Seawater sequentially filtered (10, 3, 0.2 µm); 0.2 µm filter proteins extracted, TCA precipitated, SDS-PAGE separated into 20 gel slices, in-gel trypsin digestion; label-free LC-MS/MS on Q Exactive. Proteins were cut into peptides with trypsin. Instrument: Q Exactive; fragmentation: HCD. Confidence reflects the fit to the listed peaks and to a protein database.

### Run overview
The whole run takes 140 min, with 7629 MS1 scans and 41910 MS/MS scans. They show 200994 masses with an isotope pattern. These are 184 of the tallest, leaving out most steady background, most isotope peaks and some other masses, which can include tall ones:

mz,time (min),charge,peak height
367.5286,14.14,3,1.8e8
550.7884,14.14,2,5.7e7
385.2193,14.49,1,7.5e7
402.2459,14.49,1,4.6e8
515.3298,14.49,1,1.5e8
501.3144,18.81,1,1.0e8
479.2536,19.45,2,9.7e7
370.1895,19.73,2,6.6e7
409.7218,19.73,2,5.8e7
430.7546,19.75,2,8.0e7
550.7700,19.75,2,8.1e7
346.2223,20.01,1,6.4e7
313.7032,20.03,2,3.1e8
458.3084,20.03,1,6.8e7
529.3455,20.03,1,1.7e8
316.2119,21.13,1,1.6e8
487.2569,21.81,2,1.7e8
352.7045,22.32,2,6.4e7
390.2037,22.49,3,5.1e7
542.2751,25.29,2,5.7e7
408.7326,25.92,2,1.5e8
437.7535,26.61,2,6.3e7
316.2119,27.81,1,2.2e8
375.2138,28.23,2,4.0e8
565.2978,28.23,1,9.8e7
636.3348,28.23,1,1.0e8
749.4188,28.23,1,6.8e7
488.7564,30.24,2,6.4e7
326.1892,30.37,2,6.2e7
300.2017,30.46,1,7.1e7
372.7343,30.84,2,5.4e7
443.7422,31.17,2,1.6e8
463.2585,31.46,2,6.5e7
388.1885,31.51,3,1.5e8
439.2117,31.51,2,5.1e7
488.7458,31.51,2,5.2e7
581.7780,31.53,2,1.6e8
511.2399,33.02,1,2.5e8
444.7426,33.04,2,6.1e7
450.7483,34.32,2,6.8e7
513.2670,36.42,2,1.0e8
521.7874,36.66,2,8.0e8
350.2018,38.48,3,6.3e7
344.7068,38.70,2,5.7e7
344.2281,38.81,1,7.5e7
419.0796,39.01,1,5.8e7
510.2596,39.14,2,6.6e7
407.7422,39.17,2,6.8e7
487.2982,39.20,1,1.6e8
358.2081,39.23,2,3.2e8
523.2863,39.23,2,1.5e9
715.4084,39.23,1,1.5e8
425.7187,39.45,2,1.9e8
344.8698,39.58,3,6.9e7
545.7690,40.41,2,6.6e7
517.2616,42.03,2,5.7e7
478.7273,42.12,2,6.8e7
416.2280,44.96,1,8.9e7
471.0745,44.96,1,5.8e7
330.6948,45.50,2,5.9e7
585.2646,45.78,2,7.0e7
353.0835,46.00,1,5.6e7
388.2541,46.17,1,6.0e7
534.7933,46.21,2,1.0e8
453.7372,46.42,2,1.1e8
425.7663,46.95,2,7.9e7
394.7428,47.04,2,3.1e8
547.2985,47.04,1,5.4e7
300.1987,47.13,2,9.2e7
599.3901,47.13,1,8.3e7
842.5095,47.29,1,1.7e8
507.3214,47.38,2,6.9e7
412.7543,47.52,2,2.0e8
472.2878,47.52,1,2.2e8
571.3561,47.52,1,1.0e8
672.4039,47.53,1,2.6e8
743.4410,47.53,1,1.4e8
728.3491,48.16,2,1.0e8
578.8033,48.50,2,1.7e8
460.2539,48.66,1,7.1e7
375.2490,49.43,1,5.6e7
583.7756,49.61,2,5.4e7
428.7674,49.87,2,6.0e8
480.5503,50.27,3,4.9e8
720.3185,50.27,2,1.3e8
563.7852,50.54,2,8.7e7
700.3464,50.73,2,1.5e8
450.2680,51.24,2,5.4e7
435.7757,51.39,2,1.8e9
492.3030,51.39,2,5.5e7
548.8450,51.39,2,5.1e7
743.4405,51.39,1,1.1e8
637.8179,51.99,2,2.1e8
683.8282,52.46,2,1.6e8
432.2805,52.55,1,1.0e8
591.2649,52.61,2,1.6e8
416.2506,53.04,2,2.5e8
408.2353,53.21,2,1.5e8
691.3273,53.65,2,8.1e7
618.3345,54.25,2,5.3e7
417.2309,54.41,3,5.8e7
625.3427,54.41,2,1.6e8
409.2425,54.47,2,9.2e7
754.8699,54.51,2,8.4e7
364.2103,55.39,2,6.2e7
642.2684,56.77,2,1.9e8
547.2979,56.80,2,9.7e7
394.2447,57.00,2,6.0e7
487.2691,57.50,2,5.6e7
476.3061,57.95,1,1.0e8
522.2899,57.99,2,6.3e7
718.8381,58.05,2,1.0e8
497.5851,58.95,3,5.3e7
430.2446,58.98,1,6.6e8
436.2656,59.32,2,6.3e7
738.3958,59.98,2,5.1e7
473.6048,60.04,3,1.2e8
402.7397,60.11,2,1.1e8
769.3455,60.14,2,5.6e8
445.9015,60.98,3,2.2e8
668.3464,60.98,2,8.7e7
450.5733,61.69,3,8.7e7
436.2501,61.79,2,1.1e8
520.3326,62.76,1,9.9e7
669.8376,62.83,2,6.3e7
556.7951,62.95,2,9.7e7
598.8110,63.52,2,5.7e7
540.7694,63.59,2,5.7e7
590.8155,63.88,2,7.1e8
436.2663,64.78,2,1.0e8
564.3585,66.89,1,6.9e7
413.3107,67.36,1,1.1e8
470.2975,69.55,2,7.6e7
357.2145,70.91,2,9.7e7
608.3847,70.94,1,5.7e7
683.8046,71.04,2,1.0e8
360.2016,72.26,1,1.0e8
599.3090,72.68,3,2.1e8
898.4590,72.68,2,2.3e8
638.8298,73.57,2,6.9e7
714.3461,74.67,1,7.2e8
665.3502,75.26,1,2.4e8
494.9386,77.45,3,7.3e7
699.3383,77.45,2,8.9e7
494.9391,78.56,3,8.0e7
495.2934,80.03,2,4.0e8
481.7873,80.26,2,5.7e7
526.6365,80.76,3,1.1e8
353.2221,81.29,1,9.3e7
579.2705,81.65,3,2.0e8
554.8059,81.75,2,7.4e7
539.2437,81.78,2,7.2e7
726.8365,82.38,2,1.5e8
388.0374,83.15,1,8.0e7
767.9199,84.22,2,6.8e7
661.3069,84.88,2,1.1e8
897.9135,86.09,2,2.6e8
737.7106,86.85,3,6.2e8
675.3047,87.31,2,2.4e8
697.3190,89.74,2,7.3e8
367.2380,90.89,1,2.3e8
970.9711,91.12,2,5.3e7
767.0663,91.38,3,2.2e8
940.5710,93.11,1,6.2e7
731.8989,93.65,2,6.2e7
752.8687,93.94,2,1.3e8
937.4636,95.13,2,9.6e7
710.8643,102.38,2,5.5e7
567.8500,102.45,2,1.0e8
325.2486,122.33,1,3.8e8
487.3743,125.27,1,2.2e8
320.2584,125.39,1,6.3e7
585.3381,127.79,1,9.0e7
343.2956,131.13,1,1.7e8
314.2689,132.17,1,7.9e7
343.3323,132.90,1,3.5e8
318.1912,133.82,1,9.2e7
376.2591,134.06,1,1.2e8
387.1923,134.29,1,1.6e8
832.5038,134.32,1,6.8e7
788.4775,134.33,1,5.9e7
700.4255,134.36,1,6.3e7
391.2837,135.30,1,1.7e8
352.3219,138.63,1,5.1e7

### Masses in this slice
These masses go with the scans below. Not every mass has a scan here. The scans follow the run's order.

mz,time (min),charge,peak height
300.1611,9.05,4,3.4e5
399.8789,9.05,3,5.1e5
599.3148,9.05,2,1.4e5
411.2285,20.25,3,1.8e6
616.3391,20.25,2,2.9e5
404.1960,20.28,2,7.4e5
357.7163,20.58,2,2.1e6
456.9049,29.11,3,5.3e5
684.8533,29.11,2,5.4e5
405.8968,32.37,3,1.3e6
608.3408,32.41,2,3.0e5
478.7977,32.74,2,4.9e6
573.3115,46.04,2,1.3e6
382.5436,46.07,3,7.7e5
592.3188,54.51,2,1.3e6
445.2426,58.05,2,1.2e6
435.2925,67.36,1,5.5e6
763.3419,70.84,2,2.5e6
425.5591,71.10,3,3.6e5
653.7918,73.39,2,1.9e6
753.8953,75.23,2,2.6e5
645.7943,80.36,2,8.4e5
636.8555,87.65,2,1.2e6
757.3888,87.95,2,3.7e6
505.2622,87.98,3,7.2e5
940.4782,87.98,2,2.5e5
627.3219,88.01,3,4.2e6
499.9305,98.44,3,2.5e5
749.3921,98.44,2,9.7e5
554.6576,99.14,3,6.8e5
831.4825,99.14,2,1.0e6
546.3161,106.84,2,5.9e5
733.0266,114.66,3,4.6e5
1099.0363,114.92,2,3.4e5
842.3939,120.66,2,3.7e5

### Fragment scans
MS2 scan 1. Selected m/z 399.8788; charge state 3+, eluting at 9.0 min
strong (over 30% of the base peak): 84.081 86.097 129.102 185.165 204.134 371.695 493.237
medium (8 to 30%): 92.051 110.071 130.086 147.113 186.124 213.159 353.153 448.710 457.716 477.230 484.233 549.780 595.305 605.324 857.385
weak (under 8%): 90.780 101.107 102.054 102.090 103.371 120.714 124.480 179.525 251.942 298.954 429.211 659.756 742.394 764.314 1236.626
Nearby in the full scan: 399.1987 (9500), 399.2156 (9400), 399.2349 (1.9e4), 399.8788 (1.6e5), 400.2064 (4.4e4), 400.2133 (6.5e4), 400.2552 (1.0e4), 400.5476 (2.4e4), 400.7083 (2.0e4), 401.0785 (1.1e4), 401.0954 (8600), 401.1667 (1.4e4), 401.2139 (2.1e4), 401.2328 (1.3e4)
Assignments:
147.113: y1
204.134: y2
477.230: y5
605.324: y6
371.695: y7 2+
429.211: y8 2+
457.716: y9 2+
493.237: y10 2+
549.780: y11 2+
213.159: b2
129.102: y1-H2O
130.086: y1-NH3
186.124: y2-H2O
448.710: y9-H2O 2+
484.233: y10-H2O 2+
185.165: a2
84.081: imm(K-NH3)
86.097: imm(L/I)
101.107: imm(K)
102.054: imm(E)
110.071: imm(H)
Sequence: VIAGDHKGSEGK
Conf.: confident
Other contenders: nothing close

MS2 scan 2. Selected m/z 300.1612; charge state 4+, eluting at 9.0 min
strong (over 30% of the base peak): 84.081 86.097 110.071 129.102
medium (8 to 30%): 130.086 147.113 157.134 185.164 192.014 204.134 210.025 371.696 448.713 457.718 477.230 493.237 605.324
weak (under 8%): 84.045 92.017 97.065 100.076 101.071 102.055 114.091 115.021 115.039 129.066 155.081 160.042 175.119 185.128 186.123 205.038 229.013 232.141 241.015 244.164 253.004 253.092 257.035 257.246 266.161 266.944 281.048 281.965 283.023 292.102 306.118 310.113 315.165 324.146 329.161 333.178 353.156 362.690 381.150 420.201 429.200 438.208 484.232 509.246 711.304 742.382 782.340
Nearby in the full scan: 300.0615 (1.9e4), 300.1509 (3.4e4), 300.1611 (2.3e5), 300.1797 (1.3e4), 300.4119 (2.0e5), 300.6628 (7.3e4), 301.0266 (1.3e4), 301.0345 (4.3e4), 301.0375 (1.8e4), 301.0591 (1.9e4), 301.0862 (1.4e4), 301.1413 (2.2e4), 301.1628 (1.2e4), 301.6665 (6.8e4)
The same neutral mass as scan 1, at another charge and at about the same time. Recurring here: that scan's y1, y2, y5, y6, y7 2+, y9 2+ and y10 2+.
Assignments:
147.113: y1
204.134: y2
333.178: y3
477.230: y5
605.324: y6
742.382: y7
371.696: y7 2+
457.718: y9 2+
493.237: y10 2+
329.161: y10 3+
129.102: y1-H2O
130.086: y1-NH3
186.123: y2-H2O
315.165: y3-H2O
362.690: y7-H2O 2+
448.713: y9-H2O 2+
484.232: y10-H2O 2+
185.164: a2
101.071: AG-CO internal
129.066: AG internal
157.134: IA-CO internal
185.128: IA internal
253.092: DH internal
266.161: HK internal
310.113: GDH internal
381.150: AGDH internal
438.208: GDHK internal
84.045: imm(E-H2O)
84.081: imm(K-NH3)
86.097: imm(L/I)
102.055: imm(E)
110.071: imm(H)
Sequence: VIAGDHKGSEGK
Conf.: confident
Other contenders: nothing close

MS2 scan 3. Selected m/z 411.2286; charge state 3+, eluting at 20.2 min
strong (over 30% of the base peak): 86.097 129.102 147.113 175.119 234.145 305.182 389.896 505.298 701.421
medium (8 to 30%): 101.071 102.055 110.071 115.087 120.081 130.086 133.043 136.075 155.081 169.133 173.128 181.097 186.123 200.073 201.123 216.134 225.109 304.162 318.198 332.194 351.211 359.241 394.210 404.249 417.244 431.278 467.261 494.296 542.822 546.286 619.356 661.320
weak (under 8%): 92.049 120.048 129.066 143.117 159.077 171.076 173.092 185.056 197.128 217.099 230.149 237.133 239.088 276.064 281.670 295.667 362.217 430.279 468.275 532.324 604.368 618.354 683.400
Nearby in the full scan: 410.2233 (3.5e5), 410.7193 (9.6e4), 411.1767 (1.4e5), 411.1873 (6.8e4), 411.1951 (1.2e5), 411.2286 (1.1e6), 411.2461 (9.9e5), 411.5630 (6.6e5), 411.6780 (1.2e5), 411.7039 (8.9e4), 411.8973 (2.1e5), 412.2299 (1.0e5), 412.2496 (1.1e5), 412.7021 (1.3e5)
Assignments:
147.113: y1
234.145: y2
305.182: y3
404.249: y4
505.298: y5
604.368: y6
701.421: y7
351.211: y7 2+
494.296: y10 2+
542.822: y11 2+
362.217: y11 3+
129.102: y1-H2O
130.086: y1-NH3
216.134: y2-H2O
181.097: b2-CH4SO
467.261: b5-CH4SO
120.048: a1
217.099: a2
389.896: precursor-CH4SO 3+
Sequence: M[+15.9949]PGTKPVTVASK
Conf.: confident
Other contenders: nothing close

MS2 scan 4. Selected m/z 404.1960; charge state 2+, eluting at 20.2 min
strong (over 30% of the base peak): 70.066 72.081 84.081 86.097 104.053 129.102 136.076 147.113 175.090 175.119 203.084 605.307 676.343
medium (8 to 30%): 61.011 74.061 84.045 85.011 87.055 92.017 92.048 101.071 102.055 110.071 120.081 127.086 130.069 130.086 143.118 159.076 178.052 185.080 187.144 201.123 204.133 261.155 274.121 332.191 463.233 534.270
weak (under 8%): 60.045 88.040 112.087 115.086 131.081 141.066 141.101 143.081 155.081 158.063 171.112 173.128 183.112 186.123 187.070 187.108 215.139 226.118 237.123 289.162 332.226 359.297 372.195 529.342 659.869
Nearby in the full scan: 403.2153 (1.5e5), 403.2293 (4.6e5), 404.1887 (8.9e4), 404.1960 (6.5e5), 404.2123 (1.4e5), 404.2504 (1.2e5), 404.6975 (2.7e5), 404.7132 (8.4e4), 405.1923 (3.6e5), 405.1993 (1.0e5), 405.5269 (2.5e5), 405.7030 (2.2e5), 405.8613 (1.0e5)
Assignments:
147.113: y1
204.133: y2
261.155: y3
332.191: y4
463.233: y5
534.270: y6
605.307: y7
676.343: y8
203.084: b2
274.121: b3
129.102: y1-H2O
130.086: y1-NH3
186.123: y2-H2O
187.108: y2-NH3
175.090: a2
84.081: imm(K-NH3)
104.053: imm(M)
Sequence: MAAAMAGGK
Conf.: confident
Other contenders: nothing close

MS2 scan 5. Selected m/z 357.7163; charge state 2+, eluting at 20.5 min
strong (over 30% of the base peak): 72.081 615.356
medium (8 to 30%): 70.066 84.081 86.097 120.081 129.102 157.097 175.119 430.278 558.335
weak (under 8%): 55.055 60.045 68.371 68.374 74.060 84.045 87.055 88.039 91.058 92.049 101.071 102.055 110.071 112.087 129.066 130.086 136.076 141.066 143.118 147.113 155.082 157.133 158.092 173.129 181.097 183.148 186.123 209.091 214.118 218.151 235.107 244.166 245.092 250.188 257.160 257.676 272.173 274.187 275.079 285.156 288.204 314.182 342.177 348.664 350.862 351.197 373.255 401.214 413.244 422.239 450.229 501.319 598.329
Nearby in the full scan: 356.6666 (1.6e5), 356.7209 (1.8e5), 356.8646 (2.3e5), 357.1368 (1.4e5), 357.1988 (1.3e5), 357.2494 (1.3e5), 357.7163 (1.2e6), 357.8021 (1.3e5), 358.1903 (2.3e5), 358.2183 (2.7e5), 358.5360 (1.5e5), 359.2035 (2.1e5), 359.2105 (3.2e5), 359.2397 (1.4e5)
Assignments:
175.119: y1
274.187: y2
373.255: y3
430.278: y4
501.319: y5
558.335: y6
615.356: y7
157.097: b2
214.118: b3
285.156: b4
342.177: b5
158.092: y1-NH3
257.160: y2-NH3
598.329: y7-NH3
129.102: a2
186.123: a3
314.182: a5
101.071: GA-CO internal
129.066: GA internal
72.081: imm(V)
112.087: imm(R-NH3)
Sequence: VGGAGVVR
Conf.: confident
Other contenders: nothing close

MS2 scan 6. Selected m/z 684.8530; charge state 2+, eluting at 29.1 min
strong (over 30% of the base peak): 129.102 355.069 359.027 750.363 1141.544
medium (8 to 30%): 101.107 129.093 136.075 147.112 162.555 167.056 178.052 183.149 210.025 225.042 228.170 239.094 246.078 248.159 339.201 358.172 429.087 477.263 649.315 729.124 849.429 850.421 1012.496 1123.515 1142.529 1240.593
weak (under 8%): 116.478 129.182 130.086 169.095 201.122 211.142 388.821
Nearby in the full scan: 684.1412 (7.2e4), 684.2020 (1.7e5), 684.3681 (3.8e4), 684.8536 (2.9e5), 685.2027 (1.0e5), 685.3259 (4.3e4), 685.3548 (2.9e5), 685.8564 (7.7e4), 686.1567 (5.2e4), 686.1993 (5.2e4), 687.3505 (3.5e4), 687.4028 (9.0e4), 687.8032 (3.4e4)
Assignments:
147.112: y1
248.159: y2
477.263: y4
649.315: y6
750.363: y7
849.429: y8
1012.496: y9
1141.544: y10
1240.593: y11
228.170: b2
129.102: y1-H2O
130.086: y1-NH3
1123.515: y10-H2O
211.142: b2-NH3
339.201: b3-H2O
101.107: a1
136.075: imm(Y)
Sequence: KVEYVTGDTQTK
Conf.: confident
Other contenders: nothing close

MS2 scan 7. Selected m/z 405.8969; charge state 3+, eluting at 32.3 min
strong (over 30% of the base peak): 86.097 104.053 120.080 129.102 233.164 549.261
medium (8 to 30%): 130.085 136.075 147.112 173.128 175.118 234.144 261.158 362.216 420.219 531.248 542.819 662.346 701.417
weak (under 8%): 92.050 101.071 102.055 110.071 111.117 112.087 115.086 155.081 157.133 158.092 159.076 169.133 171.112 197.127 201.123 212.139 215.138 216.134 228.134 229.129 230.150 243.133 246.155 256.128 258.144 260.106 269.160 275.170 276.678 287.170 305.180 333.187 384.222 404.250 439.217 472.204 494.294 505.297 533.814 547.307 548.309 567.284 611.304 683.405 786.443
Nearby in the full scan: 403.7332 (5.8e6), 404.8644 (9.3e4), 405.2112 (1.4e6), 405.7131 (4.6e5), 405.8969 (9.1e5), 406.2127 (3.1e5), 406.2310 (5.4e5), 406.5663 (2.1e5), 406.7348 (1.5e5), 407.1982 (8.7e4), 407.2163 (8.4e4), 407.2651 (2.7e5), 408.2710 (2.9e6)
Relative to scan 3, this peptide measures about 16.00 Da lighter. The peaks in common include scan 3's y2, y3, y4, y5, y7, y10 2+, y11 2+ and y11 3+.
Assignments:
147.112: y1
234.144: y2
305.180: y3
404.250: y4
505.297: y5
701.417: y7
494.294: y10 2+
542.819: y11 2+
362.216: y11 3+
129.102: y1-H2O
130.085: y1-NH3
216.134: y2-H2O
287.170: y3-H2O
683.405: y7-H2O
533.814: y11-H2O 2+
256.128: PGT internal
258.144: VAS internal
384.222: PGTK internal
104.053: imm(M)
Sequence: MPGTKPVTVASK
Conf.: confident
Other contenders: nothing close

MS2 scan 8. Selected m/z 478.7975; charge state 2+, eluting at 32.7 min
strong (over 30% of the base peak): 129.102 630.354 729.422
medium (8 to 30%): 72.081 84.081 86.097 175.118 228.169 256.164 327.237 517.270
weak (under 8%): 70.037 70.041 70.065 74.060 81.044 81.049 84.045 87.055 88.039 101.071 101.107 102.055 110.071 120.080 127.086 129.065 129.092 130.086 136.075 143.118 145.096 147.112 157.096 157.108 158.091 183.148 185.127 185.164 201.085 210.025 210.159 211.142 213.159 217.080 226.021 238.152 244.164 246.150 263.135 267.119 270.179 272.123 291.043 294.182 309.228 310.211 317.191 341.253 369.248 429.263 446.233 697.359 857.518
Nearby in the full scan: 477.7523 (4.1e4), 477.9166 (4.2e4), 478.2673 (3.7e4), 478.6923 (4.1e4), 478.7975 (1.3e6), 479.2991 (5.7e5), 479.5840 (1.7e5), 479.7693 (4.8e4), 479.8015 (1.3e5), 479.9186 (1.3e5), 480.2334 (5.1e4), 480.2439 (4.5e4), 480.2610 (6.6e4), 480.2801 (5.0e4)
Assignments: none
Sequence: no peptide assigned

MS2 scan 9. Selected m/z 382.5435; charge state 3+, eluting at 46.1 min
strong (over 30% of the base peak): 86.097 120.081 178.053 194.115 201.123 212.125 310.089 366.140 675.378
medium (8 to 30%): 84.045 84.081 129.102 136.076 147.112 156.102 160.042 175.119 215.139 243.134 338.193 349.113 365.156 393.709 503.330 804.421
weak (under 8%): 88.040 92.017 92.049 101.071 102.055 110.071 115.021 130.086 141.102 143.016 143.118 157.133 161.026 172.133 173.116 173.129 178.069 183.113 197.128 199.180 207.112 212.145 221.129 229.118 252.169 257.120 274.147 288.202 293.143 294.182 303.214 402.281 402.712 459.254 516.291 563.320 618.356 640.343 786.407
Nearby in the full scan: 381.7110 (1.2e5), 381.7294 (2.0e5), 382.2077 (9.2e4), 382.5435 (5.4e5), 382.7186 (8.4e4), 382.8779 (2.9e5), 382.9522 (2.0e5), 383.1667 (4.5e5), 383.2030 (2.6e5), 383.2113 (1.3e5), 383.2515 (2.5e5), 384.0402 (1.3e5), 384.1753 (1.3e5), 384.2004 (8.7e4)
Assignments:
175.119: y1
303.214: y2
402.281: y3
503.330: y4
252.169: y4 2+
618.356: y5
675.378: y6
338.193: y6 2+
804.421: y7
402.712: y7 2+
459.254: y8 2+
229.118: b2
786.407: y7-H2O
393.709: y7-H2O 2+
88.040: a1
201.123: a2
84.045: imm(E-H2O)
84.081: imm(K-NH3)
86.097: imm(L/I)
102.055: imm(E)
Sequence: DILEGDTVKR
Conf.: confident
Other contenders: nothing close

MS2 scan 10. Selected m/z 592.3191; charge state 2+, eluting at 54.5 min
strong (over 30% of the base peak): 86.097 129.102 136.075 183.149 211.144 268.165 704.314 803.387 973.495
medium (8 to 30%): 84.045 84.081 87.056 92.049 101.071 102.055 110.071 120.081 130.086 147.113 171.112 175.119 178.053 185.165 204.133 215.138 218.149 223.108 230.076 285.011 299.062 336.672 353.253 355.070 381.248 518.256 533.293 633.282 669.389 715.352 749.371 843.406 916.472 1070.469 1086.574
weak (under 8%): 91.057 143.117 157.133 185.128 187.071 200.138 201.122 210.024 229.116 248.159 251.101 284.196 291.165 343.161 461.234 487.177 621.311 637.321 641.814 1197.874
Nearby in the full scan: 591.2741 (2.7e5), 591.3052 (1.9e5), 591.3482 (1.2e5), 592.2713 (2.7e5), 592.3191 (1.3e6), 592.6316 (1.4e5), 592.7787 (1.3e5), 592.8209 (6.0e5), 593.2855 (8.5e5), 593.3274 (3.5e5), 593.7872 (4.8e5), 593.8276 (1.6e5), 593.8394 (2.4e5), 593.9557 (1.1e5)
Assignments:
147.113: y1
218.149: y2
461.234: y4
518.256: y5
633.282: y6
704.314: y7
803.387: y8
916.472: y9
973.495: y10
1086.574: y11
211.144: b2
268.165: b3
381.248: b4
129.102: y1-H2O
130.086: y1-NH3
200.138: y2-H2O
201.122: y2-NH3
183.149: a2
353.253: a4
143.117: LG-CO internal
171.112: LG internal
187.071: AD internal
284.196: LGL internal
343.161: VADG internal
84.045: imm(E-H2O)
84.081: imm(K-NH3)
86.097: imm(L/I)
87.056: imm(N)
102.055: imm(E)
Sequence: PLGLVADGNEAK
Conf.: confident
Other contenders: nothing close

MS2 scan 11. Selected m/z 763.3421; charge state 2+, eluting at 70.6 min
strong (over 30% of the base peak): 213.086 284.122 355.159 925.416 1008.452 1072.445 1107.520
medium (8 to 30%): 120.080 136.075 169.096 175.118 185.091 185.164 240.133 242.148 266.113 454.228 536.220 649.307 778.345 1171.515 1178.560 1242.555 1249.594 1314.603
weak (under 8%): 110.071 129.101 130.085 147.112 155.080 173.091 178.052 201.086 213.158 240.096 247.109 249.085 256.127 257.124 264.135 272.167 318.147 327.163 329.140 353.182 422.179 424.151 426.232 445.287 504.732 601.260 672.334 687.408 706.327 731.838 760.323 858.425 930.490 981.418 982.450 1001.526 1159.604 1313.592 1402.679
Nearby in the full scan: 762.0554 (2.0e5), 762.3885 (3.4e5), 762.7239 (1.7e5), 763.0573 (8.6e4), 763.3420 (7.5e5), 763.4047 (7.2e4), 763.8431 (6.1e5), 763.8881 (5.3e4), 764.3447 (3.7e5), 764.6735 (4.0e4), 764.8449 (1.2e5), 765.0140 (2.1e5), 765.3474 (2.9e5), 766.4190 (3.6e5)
Assignments:
175.118: y1
1072.445: y8
1171.515: y9
1242.555: y10
1313.592: y11
213.086: b2
284.122: b3
355.159: b4
454.228: b5
266.113: b3-H2O
185.091: a2
256.127: a3
327.163: a4
426.232: a5
169.096: PA internal
240.133: PAA internal
242.148: AAV internal
120.080: imm(F)
1314.603: y11 M+1
Sequence: DPAAVM[+31.9898]FEINAC[+57.0215]R
Conf.: possible
Other contenders: nothing close

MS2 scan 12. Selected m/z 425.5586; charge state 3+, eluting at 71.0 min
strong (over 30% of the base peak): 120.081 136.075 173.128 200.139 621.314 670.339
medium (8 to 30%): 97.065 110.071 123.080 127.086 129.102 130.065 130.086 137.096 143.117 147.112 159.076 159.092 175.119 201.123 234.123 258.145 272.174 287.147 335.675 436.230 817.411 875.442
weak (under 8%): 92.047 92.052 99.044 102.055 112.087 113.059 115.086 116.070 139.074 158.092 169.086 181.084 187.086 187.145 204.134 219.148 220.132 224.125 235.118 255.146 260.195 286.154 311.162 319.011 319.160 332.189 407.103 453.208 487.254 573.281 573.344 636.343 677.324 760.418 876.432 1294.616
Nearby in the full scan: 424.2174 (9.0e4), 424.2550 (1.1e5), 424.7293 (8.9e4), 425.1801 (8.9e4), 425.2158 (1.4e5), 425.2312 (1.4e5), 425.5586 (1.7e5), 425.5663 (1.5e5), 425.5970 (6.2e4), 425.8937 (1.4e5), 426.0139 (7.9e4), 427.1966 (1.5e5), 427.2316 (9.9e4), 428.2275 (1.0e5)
Assignments:
175.119: y1
436.230: y3
287.147: y4 2+
670.339: y5
335.675: y5 2+
817.411: y6
487.254: y8 2+
201.123: b2
158.092: y1-NH3
173.128: a2
159.076: TG internal
235.118: PH internal
258.145: TGV internal
110.071: imm(H)
112.087: imm(R-NH3)
120.081: imm(F)
Sequence: SLTGVFPHNFR
Conf.: confident
Other contenders: nothing close

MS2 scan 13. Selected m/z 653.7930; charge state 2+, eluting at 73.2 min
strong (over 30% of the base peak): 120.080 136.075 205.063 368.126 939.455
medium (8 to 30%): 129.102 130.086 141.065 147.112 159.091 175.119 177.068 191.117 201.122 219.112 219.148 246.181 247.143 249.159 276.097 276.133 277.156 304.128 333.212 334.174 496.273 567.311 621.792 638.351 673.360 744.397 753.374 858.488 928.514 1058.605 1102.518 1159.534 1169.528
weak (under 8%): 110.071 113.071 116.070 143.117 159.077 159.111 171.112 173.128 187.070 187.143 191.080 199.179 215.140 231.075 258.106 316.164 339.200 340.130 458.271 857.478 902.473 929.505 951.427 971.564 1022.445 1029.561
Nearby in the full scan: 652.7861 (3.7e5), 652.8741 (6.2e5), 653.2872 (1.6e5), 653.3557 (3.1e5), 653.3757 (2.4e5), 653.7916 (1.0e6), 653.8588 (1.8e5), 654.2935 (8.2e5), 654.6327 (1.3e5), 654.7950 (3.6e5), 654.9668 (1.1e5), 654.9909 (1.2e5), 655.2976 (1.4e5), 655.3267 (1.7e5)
Assignments:
147.112: y1
246.181: y2
333.212: y3
496.273: y4
567.311: y5
638.351: y6
753.374: y7
939.455: y8
1102.518: y9
1159.534: y10
205.063: b2
368.126: b3
129.102: y1-H2O
130.086: y1-NH3
141.065: b2-CH4SO
304.128: b3-CH4SO
177.068: a2
340.130: a3
621.792: precursor-CH4SO 2+
159.077: DA-CO internal
187.070: DA internal
258.106: DAA internal
136.075: imm(Y)
159.091: imm(W)
Sequence: M[+15.9949]GYWDAAYSVK
Conf.: confident
Other contenders: nothing close

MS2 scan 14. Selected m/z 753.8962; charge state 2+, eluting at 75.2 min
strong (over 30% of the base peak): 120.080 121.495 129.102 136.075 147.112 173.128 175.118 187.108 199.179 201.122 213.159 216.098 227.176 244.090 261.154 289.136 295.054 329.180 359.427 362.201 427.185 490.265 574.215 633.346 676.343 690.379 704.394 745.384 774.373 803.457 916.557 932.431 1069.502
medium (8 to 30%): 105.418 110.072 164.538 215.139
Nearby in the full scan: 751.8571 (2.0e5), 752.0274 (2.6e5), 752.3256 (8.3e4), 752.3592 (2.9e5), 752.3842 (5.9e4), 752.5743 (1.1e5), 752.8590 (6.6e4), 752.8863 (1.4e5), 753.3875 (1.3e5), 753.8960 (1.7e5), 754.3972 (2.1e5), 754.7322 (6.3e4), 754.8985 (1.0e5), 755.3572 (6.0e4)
Assignments:
147.112: y1
261.154: y2
362.201: y3
633.346: y6
704.394: y7
803.457: y8
916.557: y9
216.098: b2
129.102: y1-H2O
427.185: b4-NH3
574.215: b5-NH3
745.384: precursor-NH3 2+
329.180: LTN internal
Sequence: QSDLM[+15.9949]IVAGTLTNK
Conf.: possible
Other contenders: QSDIM[+15.9949]IVAGTLTNK [possible]
Leucine and isoleucine cannot be told apart here.

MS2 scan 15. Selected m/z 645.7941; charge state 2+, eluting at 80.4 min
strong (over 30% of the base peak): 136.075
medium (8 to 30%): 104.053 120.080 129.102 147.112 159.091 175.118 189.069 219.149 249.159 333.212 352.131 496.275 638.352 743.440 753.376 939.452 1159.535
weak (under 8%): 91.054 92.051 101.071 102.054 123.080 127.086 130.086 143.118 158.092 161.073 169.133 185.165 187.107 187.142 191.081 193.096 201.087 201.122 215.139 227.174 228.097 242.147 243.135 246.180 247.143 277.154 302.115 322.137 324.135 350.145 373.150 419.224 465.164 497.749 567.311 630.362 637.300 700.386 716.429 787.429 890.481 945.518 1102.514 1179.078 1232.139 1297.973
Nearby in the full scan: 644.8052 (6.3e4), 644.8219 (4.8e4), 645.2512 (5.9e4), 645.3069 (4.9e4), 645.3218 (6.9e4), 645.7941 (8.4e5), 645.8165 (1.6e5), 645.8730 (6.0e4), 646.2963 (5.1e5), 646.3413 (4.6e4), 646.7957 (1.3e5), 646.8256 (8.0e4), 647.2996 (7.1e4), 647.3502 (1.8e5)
Against scan 13, the neutral mass is about 16.00 Da lighter. The peaks in common include that scan's y3, y4, y5, y6, y7, y8, y9 and y10. Moved by the same mass: scan 13's b2 to 189.069, b3 to 352.131.
Assignments:
147.112: y1
246.180: y2
333.212: y3
496.275: y4
567.311: y5
638.352: y6
753.376: y7
939.452: y8
1102.514: y9
1159.535: y10
189.069: b2
352.131: b3
129.102: y1-H2O
130.086: y1-NH3
161.073: a2
324.135: a3
187.107: SV internal
302.115: WD internal
322.137: AYS internal
373.150: WDA internal
104.053: imm(M)
136.075: imm(Y)
159.091: imm(W)
Sequence: MGYWDAAYSVK
Conf.: confident
Other contenders: nothing close

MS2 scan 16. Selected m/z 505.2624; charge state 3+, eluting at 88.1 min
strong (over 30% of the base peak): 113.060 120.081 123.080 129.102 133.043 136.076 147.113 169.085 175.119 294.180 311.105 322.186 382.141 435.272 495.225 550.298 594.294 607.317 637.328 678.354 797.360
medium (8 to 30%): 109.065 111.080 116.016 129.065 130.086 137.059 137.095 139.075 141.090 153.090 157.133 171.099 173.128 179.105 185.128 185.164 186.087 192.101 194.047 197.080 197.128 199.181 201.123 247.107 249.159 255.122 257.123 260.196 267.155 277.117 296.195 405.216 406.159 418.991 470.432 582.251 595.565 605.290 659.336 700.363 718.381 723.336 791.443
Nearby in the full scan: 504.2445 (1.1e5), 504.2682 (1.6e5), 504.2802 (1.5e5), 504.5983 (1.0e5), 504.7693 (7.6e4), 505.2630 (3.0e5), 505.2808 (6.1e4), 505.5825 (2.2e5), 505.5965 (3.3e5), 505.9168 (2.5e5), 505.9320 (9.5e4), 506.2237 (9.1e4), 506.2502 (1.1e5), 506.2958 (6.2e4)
Assignments:
147.113: y1
294.180: y2
550.298: y4
607.317: y5
678.354: y6
791.443: y7
311.105: b2
382.141: b3
495.225: b4
594.294: b5
723.336: b6
129.102: y1-H2O
130.086: y1-NH3
405.216: y3-NH3
247.107: b2-CH4SO
659.336: b6-CH4SO
129.065: AG internal
157.133: AI-CO internal
185.128: AI internal
186.087: GQ internal
257.123: QQ internal
120.081: imm(F)
136.076: imm(Y)
Sequence: M[+15.9949]YAIVEIAGQQFK
Conf.: confident
Other contenders: nothing close

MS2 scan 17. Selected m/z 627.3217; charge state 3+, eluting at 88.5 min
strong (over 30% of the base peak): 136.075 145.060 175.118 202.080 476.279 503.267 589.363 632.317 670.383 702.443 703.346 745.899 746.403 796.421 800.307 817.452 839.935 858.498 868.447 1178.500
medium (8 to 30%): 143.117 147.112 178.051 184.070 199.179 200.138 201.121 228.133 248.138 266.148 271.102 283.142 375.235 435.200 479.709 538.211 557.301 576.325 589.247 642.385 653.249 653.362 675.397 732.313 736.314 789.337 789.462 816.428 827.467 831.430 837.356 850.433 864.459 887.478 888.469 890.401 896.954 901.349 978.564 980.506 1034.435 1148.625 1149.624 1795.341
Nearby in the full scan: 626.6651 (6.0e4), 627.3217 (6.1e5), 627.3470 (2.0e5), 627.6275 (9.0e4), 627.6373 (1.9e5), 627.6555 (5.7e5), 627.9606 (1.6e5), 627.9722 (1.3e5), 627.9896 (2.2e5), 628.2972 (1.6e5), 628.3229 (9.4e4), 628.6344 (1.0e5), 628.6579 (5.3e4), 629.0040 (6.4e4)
Assignments:
175.118: y1
375.235: y3
476.279: y4
589.363: y5
702.443: y6
1148.625: y10
745.899: y13 2+
796.421: y14 2+
839.935: y15 2+
868.447: y16 2+
896.954: y17 2+
145.060: b2
202.080: b3
732.313: b8
1178.500: b12
887.478: y8-NH3
831.430: y15-NH3 2+
184.070: b3-H2O
271.102: b4-H2O
201.121: SI internal
746.403: y13 2+ M+1
1149.624: y10 M+1
Sequence: SGGSTGERPFSDIITSIR
Conf.: confident
Other contenders: nothing close

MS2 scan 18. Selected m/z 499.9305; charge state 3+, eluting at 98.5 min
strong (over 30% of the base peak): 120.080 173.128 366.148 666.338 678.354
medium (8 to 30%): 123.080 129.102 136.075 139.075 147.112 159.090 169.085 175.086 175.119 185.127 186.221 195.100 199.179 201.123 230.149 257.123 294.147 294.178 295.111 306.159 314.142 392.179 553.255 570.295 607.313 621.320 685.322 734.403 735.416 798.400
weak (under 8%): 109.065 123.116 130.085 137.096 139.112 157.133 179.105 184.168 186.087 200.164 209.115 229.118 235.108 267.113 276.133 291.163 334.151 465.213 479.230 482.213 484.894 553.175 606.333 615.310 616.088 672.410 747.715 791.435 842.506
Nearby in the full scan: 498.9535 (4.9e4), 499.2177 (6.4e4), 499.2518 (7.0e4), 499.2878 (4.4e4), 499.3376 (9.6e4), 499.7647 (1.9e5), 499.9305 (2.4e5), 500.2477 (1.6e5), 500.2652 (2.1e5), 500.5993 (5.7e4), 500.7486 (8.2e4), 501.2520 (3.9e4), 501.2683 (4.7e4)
Against scan 16, this peptide measures about 16.00 Da lighter. Shared peaks include scan 16's y1, y2, y5, y6 and y7. Moved by the same mass: that scan's b2 to 295.111, b3 to 366.148, b4 to 479.230.
Assignments:
147.112: y1
294.178: y2
607.313: y5
678.354: y6
791.435: y7
295.111: b2
366.148: b3
479.230: b4
129.102: y1-H2O
130.085: y1-NH3
267.113: a2
257.123: AGQ internal
314.142: GQQ internal
120.080: imm(F)
136.075: imm(Y)
Sequence: MYAIVEIAGQQFK
Conf.: confident
Other contenders: nothing close

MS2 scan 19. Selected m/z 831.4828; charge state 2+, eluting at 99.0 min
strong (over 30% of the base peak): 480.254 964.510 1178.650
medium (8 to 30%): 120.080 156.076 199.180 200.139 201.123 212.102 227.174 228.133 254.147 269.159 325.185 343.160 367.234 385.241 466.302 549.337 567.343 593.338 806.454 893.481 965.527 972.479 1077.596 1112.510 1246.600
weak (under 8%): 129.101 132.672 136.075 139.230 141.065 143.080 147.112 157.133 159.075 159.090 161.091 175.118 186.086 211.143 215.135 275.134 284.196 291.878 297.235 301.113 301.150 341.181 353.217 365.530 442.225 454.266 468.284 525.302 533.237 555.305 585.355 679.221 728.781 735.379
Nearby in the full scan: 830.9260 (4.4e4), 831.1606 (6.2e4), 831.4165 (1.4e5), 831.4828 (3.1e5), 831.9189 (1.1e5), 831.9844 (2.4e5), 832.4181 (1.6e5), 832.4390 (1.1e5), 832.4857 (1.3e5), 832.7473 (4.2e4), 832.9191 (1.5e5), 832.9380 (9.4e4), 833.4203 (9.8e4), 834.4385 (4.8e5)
Assignments:
156.076: y1
269.159: y2
480.254: y4
593.338: y5
806.454: y8
893.481: y9
964.510: y10
1077.596: y11
1178.650: y12
227.174: b2
284.196: b3
385.241: b4
585.355: b6
367.234: b4-H2O
466.302: b5-H2O
567.343: b6-H2O
199.180: a2
141.065: GT-H2O internal
159.075: GT internal
200.139: NI-CO internal
201.123: TV internal
211.143: LP internal
212.102: PN internal
228.133: NI internal
301.150: SGGV internal
325.185: LPN internal
Sequence: LLGTVTIASGGVLPNIH
Conf.: confident
Other contenders: nothing close

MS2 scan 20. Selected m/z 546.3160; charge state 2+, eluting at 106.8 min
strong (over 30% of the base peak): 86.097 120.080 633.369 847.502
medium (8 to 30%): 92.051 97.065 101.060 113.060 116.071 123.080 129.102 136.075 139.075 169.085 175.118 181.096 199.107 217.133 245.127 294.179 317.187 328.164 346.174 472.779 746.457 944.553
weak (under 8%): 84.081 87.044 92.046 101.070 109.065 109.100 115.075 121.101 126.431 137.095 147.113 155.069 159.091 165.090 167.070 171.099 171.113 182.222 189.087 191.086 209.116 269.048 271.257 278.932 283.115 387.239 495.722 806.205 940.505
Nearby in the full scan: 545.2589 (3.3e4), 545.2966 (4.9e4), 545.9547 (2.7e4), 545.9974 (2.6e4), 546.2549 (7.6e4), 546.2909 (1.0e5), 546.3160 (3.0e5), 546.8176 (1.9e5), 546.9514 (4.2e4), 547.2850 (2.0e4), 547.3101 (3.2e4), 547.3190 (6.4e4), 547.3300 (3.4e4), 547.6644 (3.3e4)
Assignments:
175.118: y1
633.369: y5
317.187: y5 2+
746.457: y6
847.502: y7
944.553: y8
472.779: y8 2+
245.127: b2
346.174: b3
328.164: b3-H2O
217.133: a2
171.113: PT-CO internal
181.096: PT-H2O internal
199.107: PT internal
86.097: imm(L/I)
120.080: imm(F)
Sequence: FPTLPFTLR
Conf.: likely
Other contenders: nothing close

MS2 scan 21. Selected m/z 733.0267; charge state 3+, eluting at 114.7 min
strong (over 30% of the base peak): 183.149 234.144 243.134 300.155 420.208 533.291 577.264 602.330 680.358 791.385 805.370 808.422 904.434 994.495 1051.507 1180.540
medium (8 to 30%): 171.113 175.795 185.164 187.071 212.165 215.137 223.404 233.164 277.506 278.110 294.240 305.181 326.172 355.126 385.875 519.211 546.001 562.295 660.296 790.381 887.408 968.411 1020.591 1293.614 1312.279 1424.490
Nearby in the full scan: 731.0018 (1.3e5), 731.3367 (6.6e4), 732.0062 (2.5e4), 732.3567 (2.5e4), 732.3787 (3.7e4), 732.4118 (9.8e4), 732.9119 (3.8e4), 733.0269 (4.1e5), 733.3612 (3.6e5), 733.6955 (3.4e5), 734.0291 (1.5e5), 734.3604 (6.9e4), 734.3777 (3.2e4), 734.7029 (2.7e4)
Assignments:
234.144: y2
305.181: y3
420.208: y4
533.291: y5
680.358: y6
808.422: y7
994.495: y9
1051.507: y10
1180.540: y11
1293.614: y12
171.113: b2
300.155: b3
577.264: b5
805.370: b7
904.434: b8
791.385: y7-NH3
887.408: b8-NH3
187.071: GE internal
215.137: LE-CO internal
243.134: LE internal
Sequence: LGEYNIDVLEGGEQFIDASK
Conf.: confident
Other contenders: nothing close

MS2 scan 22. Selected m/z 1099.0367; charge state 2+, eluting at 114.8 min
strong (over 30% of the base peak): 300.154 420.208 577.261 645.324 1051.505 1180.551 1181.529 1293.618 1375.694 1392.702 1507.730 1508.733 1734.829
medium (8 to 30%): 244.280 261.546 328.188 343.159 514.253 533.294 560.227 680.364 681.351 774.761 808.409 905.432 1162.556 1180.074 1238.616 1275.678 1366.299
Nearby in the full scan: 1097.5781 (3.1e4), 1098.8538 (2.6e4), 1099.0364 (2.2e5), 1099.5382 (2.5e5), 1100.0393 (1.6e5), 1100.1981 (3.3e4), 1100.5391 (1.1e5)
The same neutral mass as scan 21, in a different charge state and at about the same time. The peaks in common include scan 21's b5, y4, y5, y6, y7, y10, y11 and y12.
Assignments:
420.208: y4
533.294: y5
680.364: y6
808.409: y7
1051.505: y10
1180.551: y11
1293.618: y12
1392.702: y13
1507.730: y14
1734.829: y16
300.154: b3
577.261: b5
1375.694: y13-NH3
560.227: b5-NH3
328.188: IDV internal
343.159: NID internal
1508.733: y14 M+1
Sequence: LGEYNIDVLEGGEQFIDASK
Conf.: confident
Other contenders: nothing close

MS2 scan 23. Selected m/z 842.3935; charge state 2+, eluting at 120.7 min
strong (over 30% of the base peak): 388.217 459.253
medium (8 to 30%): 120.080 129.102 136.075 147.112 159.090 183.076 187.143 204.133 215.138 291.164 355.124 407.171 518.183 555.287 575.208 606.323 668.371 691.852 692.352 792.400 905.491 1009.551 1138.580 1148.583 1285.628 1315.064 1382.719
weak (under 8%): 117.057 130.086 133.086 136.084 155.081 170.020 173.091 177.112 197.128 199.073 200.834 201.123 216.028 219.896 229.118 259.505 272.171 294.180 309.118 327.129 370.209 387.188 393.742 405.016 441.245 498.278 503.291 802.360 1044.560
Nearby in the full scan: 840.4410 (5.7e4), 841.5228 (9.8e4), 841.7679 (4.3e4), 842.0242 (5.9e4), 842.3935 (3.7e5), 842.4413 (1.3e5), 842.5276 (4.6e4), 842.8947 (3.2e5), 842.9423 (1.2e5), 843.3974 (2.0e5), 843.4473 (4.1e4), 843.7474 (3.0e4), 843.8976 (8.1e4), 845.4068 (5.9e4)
Assignments:
147.112: y1
204.133: y2
291.164: y3
388.217: y4
459.253: y5
606.323: y6
792.400: y7
129.102: y1-H2O
130.086: y1-NH3
370.209: y4-H2O
441.245: y5-H2O
183.076: b2-H2O
355.124: b4-H2O
173.091: a2
120.080: imm(F)
159.090: imm(W)
Sequence: EAGDFGWKWFAPSGK picked at isotope +1
Conf.: probable
Other contenders: nothing close

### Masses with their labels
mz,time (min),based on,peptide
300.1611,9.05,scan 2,VIAGDHKGSEGK
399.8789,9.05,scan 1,VIAGDHKGSEGK
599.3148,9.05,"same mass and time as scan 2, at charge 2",VIAGDHKGSEGK
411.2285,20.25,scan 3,M[+15.9949]PGTKPVTVASK
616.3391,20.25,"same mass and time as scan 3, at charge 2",M[+15.9949]PGTKPVTVASK
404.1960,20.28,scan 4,MAAAMAGGK
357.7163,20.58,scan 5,VGGAGVVR
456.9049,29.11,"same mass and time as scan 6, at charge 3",KVEYVTGDTQTK
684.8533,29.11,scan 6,KVEYVTGDTQTK
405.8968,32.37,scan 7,MPGTKPVTVASK
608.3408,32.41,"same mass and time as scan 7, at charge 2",MPGTKPVTVASK
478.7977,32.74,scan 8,unknown
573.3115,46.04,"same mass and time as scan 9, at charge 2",DILEGDTVKR
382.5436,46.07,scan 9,DILEGDTVKR
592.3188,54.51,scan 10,PLGLVADGNEAK
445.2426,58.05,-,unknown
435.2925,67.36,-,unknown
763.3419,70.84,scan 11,DPAAVM[+31.9898]FEINAC[+57.0215]R (only a guess)
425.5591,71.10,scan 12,SLTGVFPHNFR
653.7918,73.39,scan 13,M[+15.9949]GYWDAAYSVK
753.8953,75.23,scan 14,QSDLM[+15.9949]IVAGTLTNK (I or L uncertain)
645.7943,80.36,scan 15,MGYWDAAYSVK
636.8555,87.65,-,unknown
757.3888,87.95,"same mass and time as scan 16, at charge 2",M[+15.9949]YAIVEIAGQQFK
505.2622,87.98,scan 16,M[+15.9949]YAIVEIAGQQFK
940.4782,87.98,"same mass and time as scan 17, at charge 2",SGGSTGERPFSDIITSIR
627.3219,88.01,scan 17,SGGSTGERPFSDIITSIR
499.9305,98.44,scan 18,MYAIVEIAGQQFK
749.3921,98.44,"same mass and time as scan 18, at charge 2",MYAIVEIAGQQFK
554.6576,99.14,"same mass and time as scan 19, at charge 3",LLGTVTIASGGVLPNIH
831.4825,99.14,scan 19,LLGTVTIASGGVLPNIH
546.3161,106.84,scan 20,FPTLPFTLR (uncertain)
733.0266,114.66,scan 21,LGEYNIDVLEGGEQFIDASK
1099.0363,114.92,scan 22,LGEYNIDVLEGGEQFIDASK
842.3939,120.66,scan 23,EAGDFGWKWFAPSGK picked at isotope +1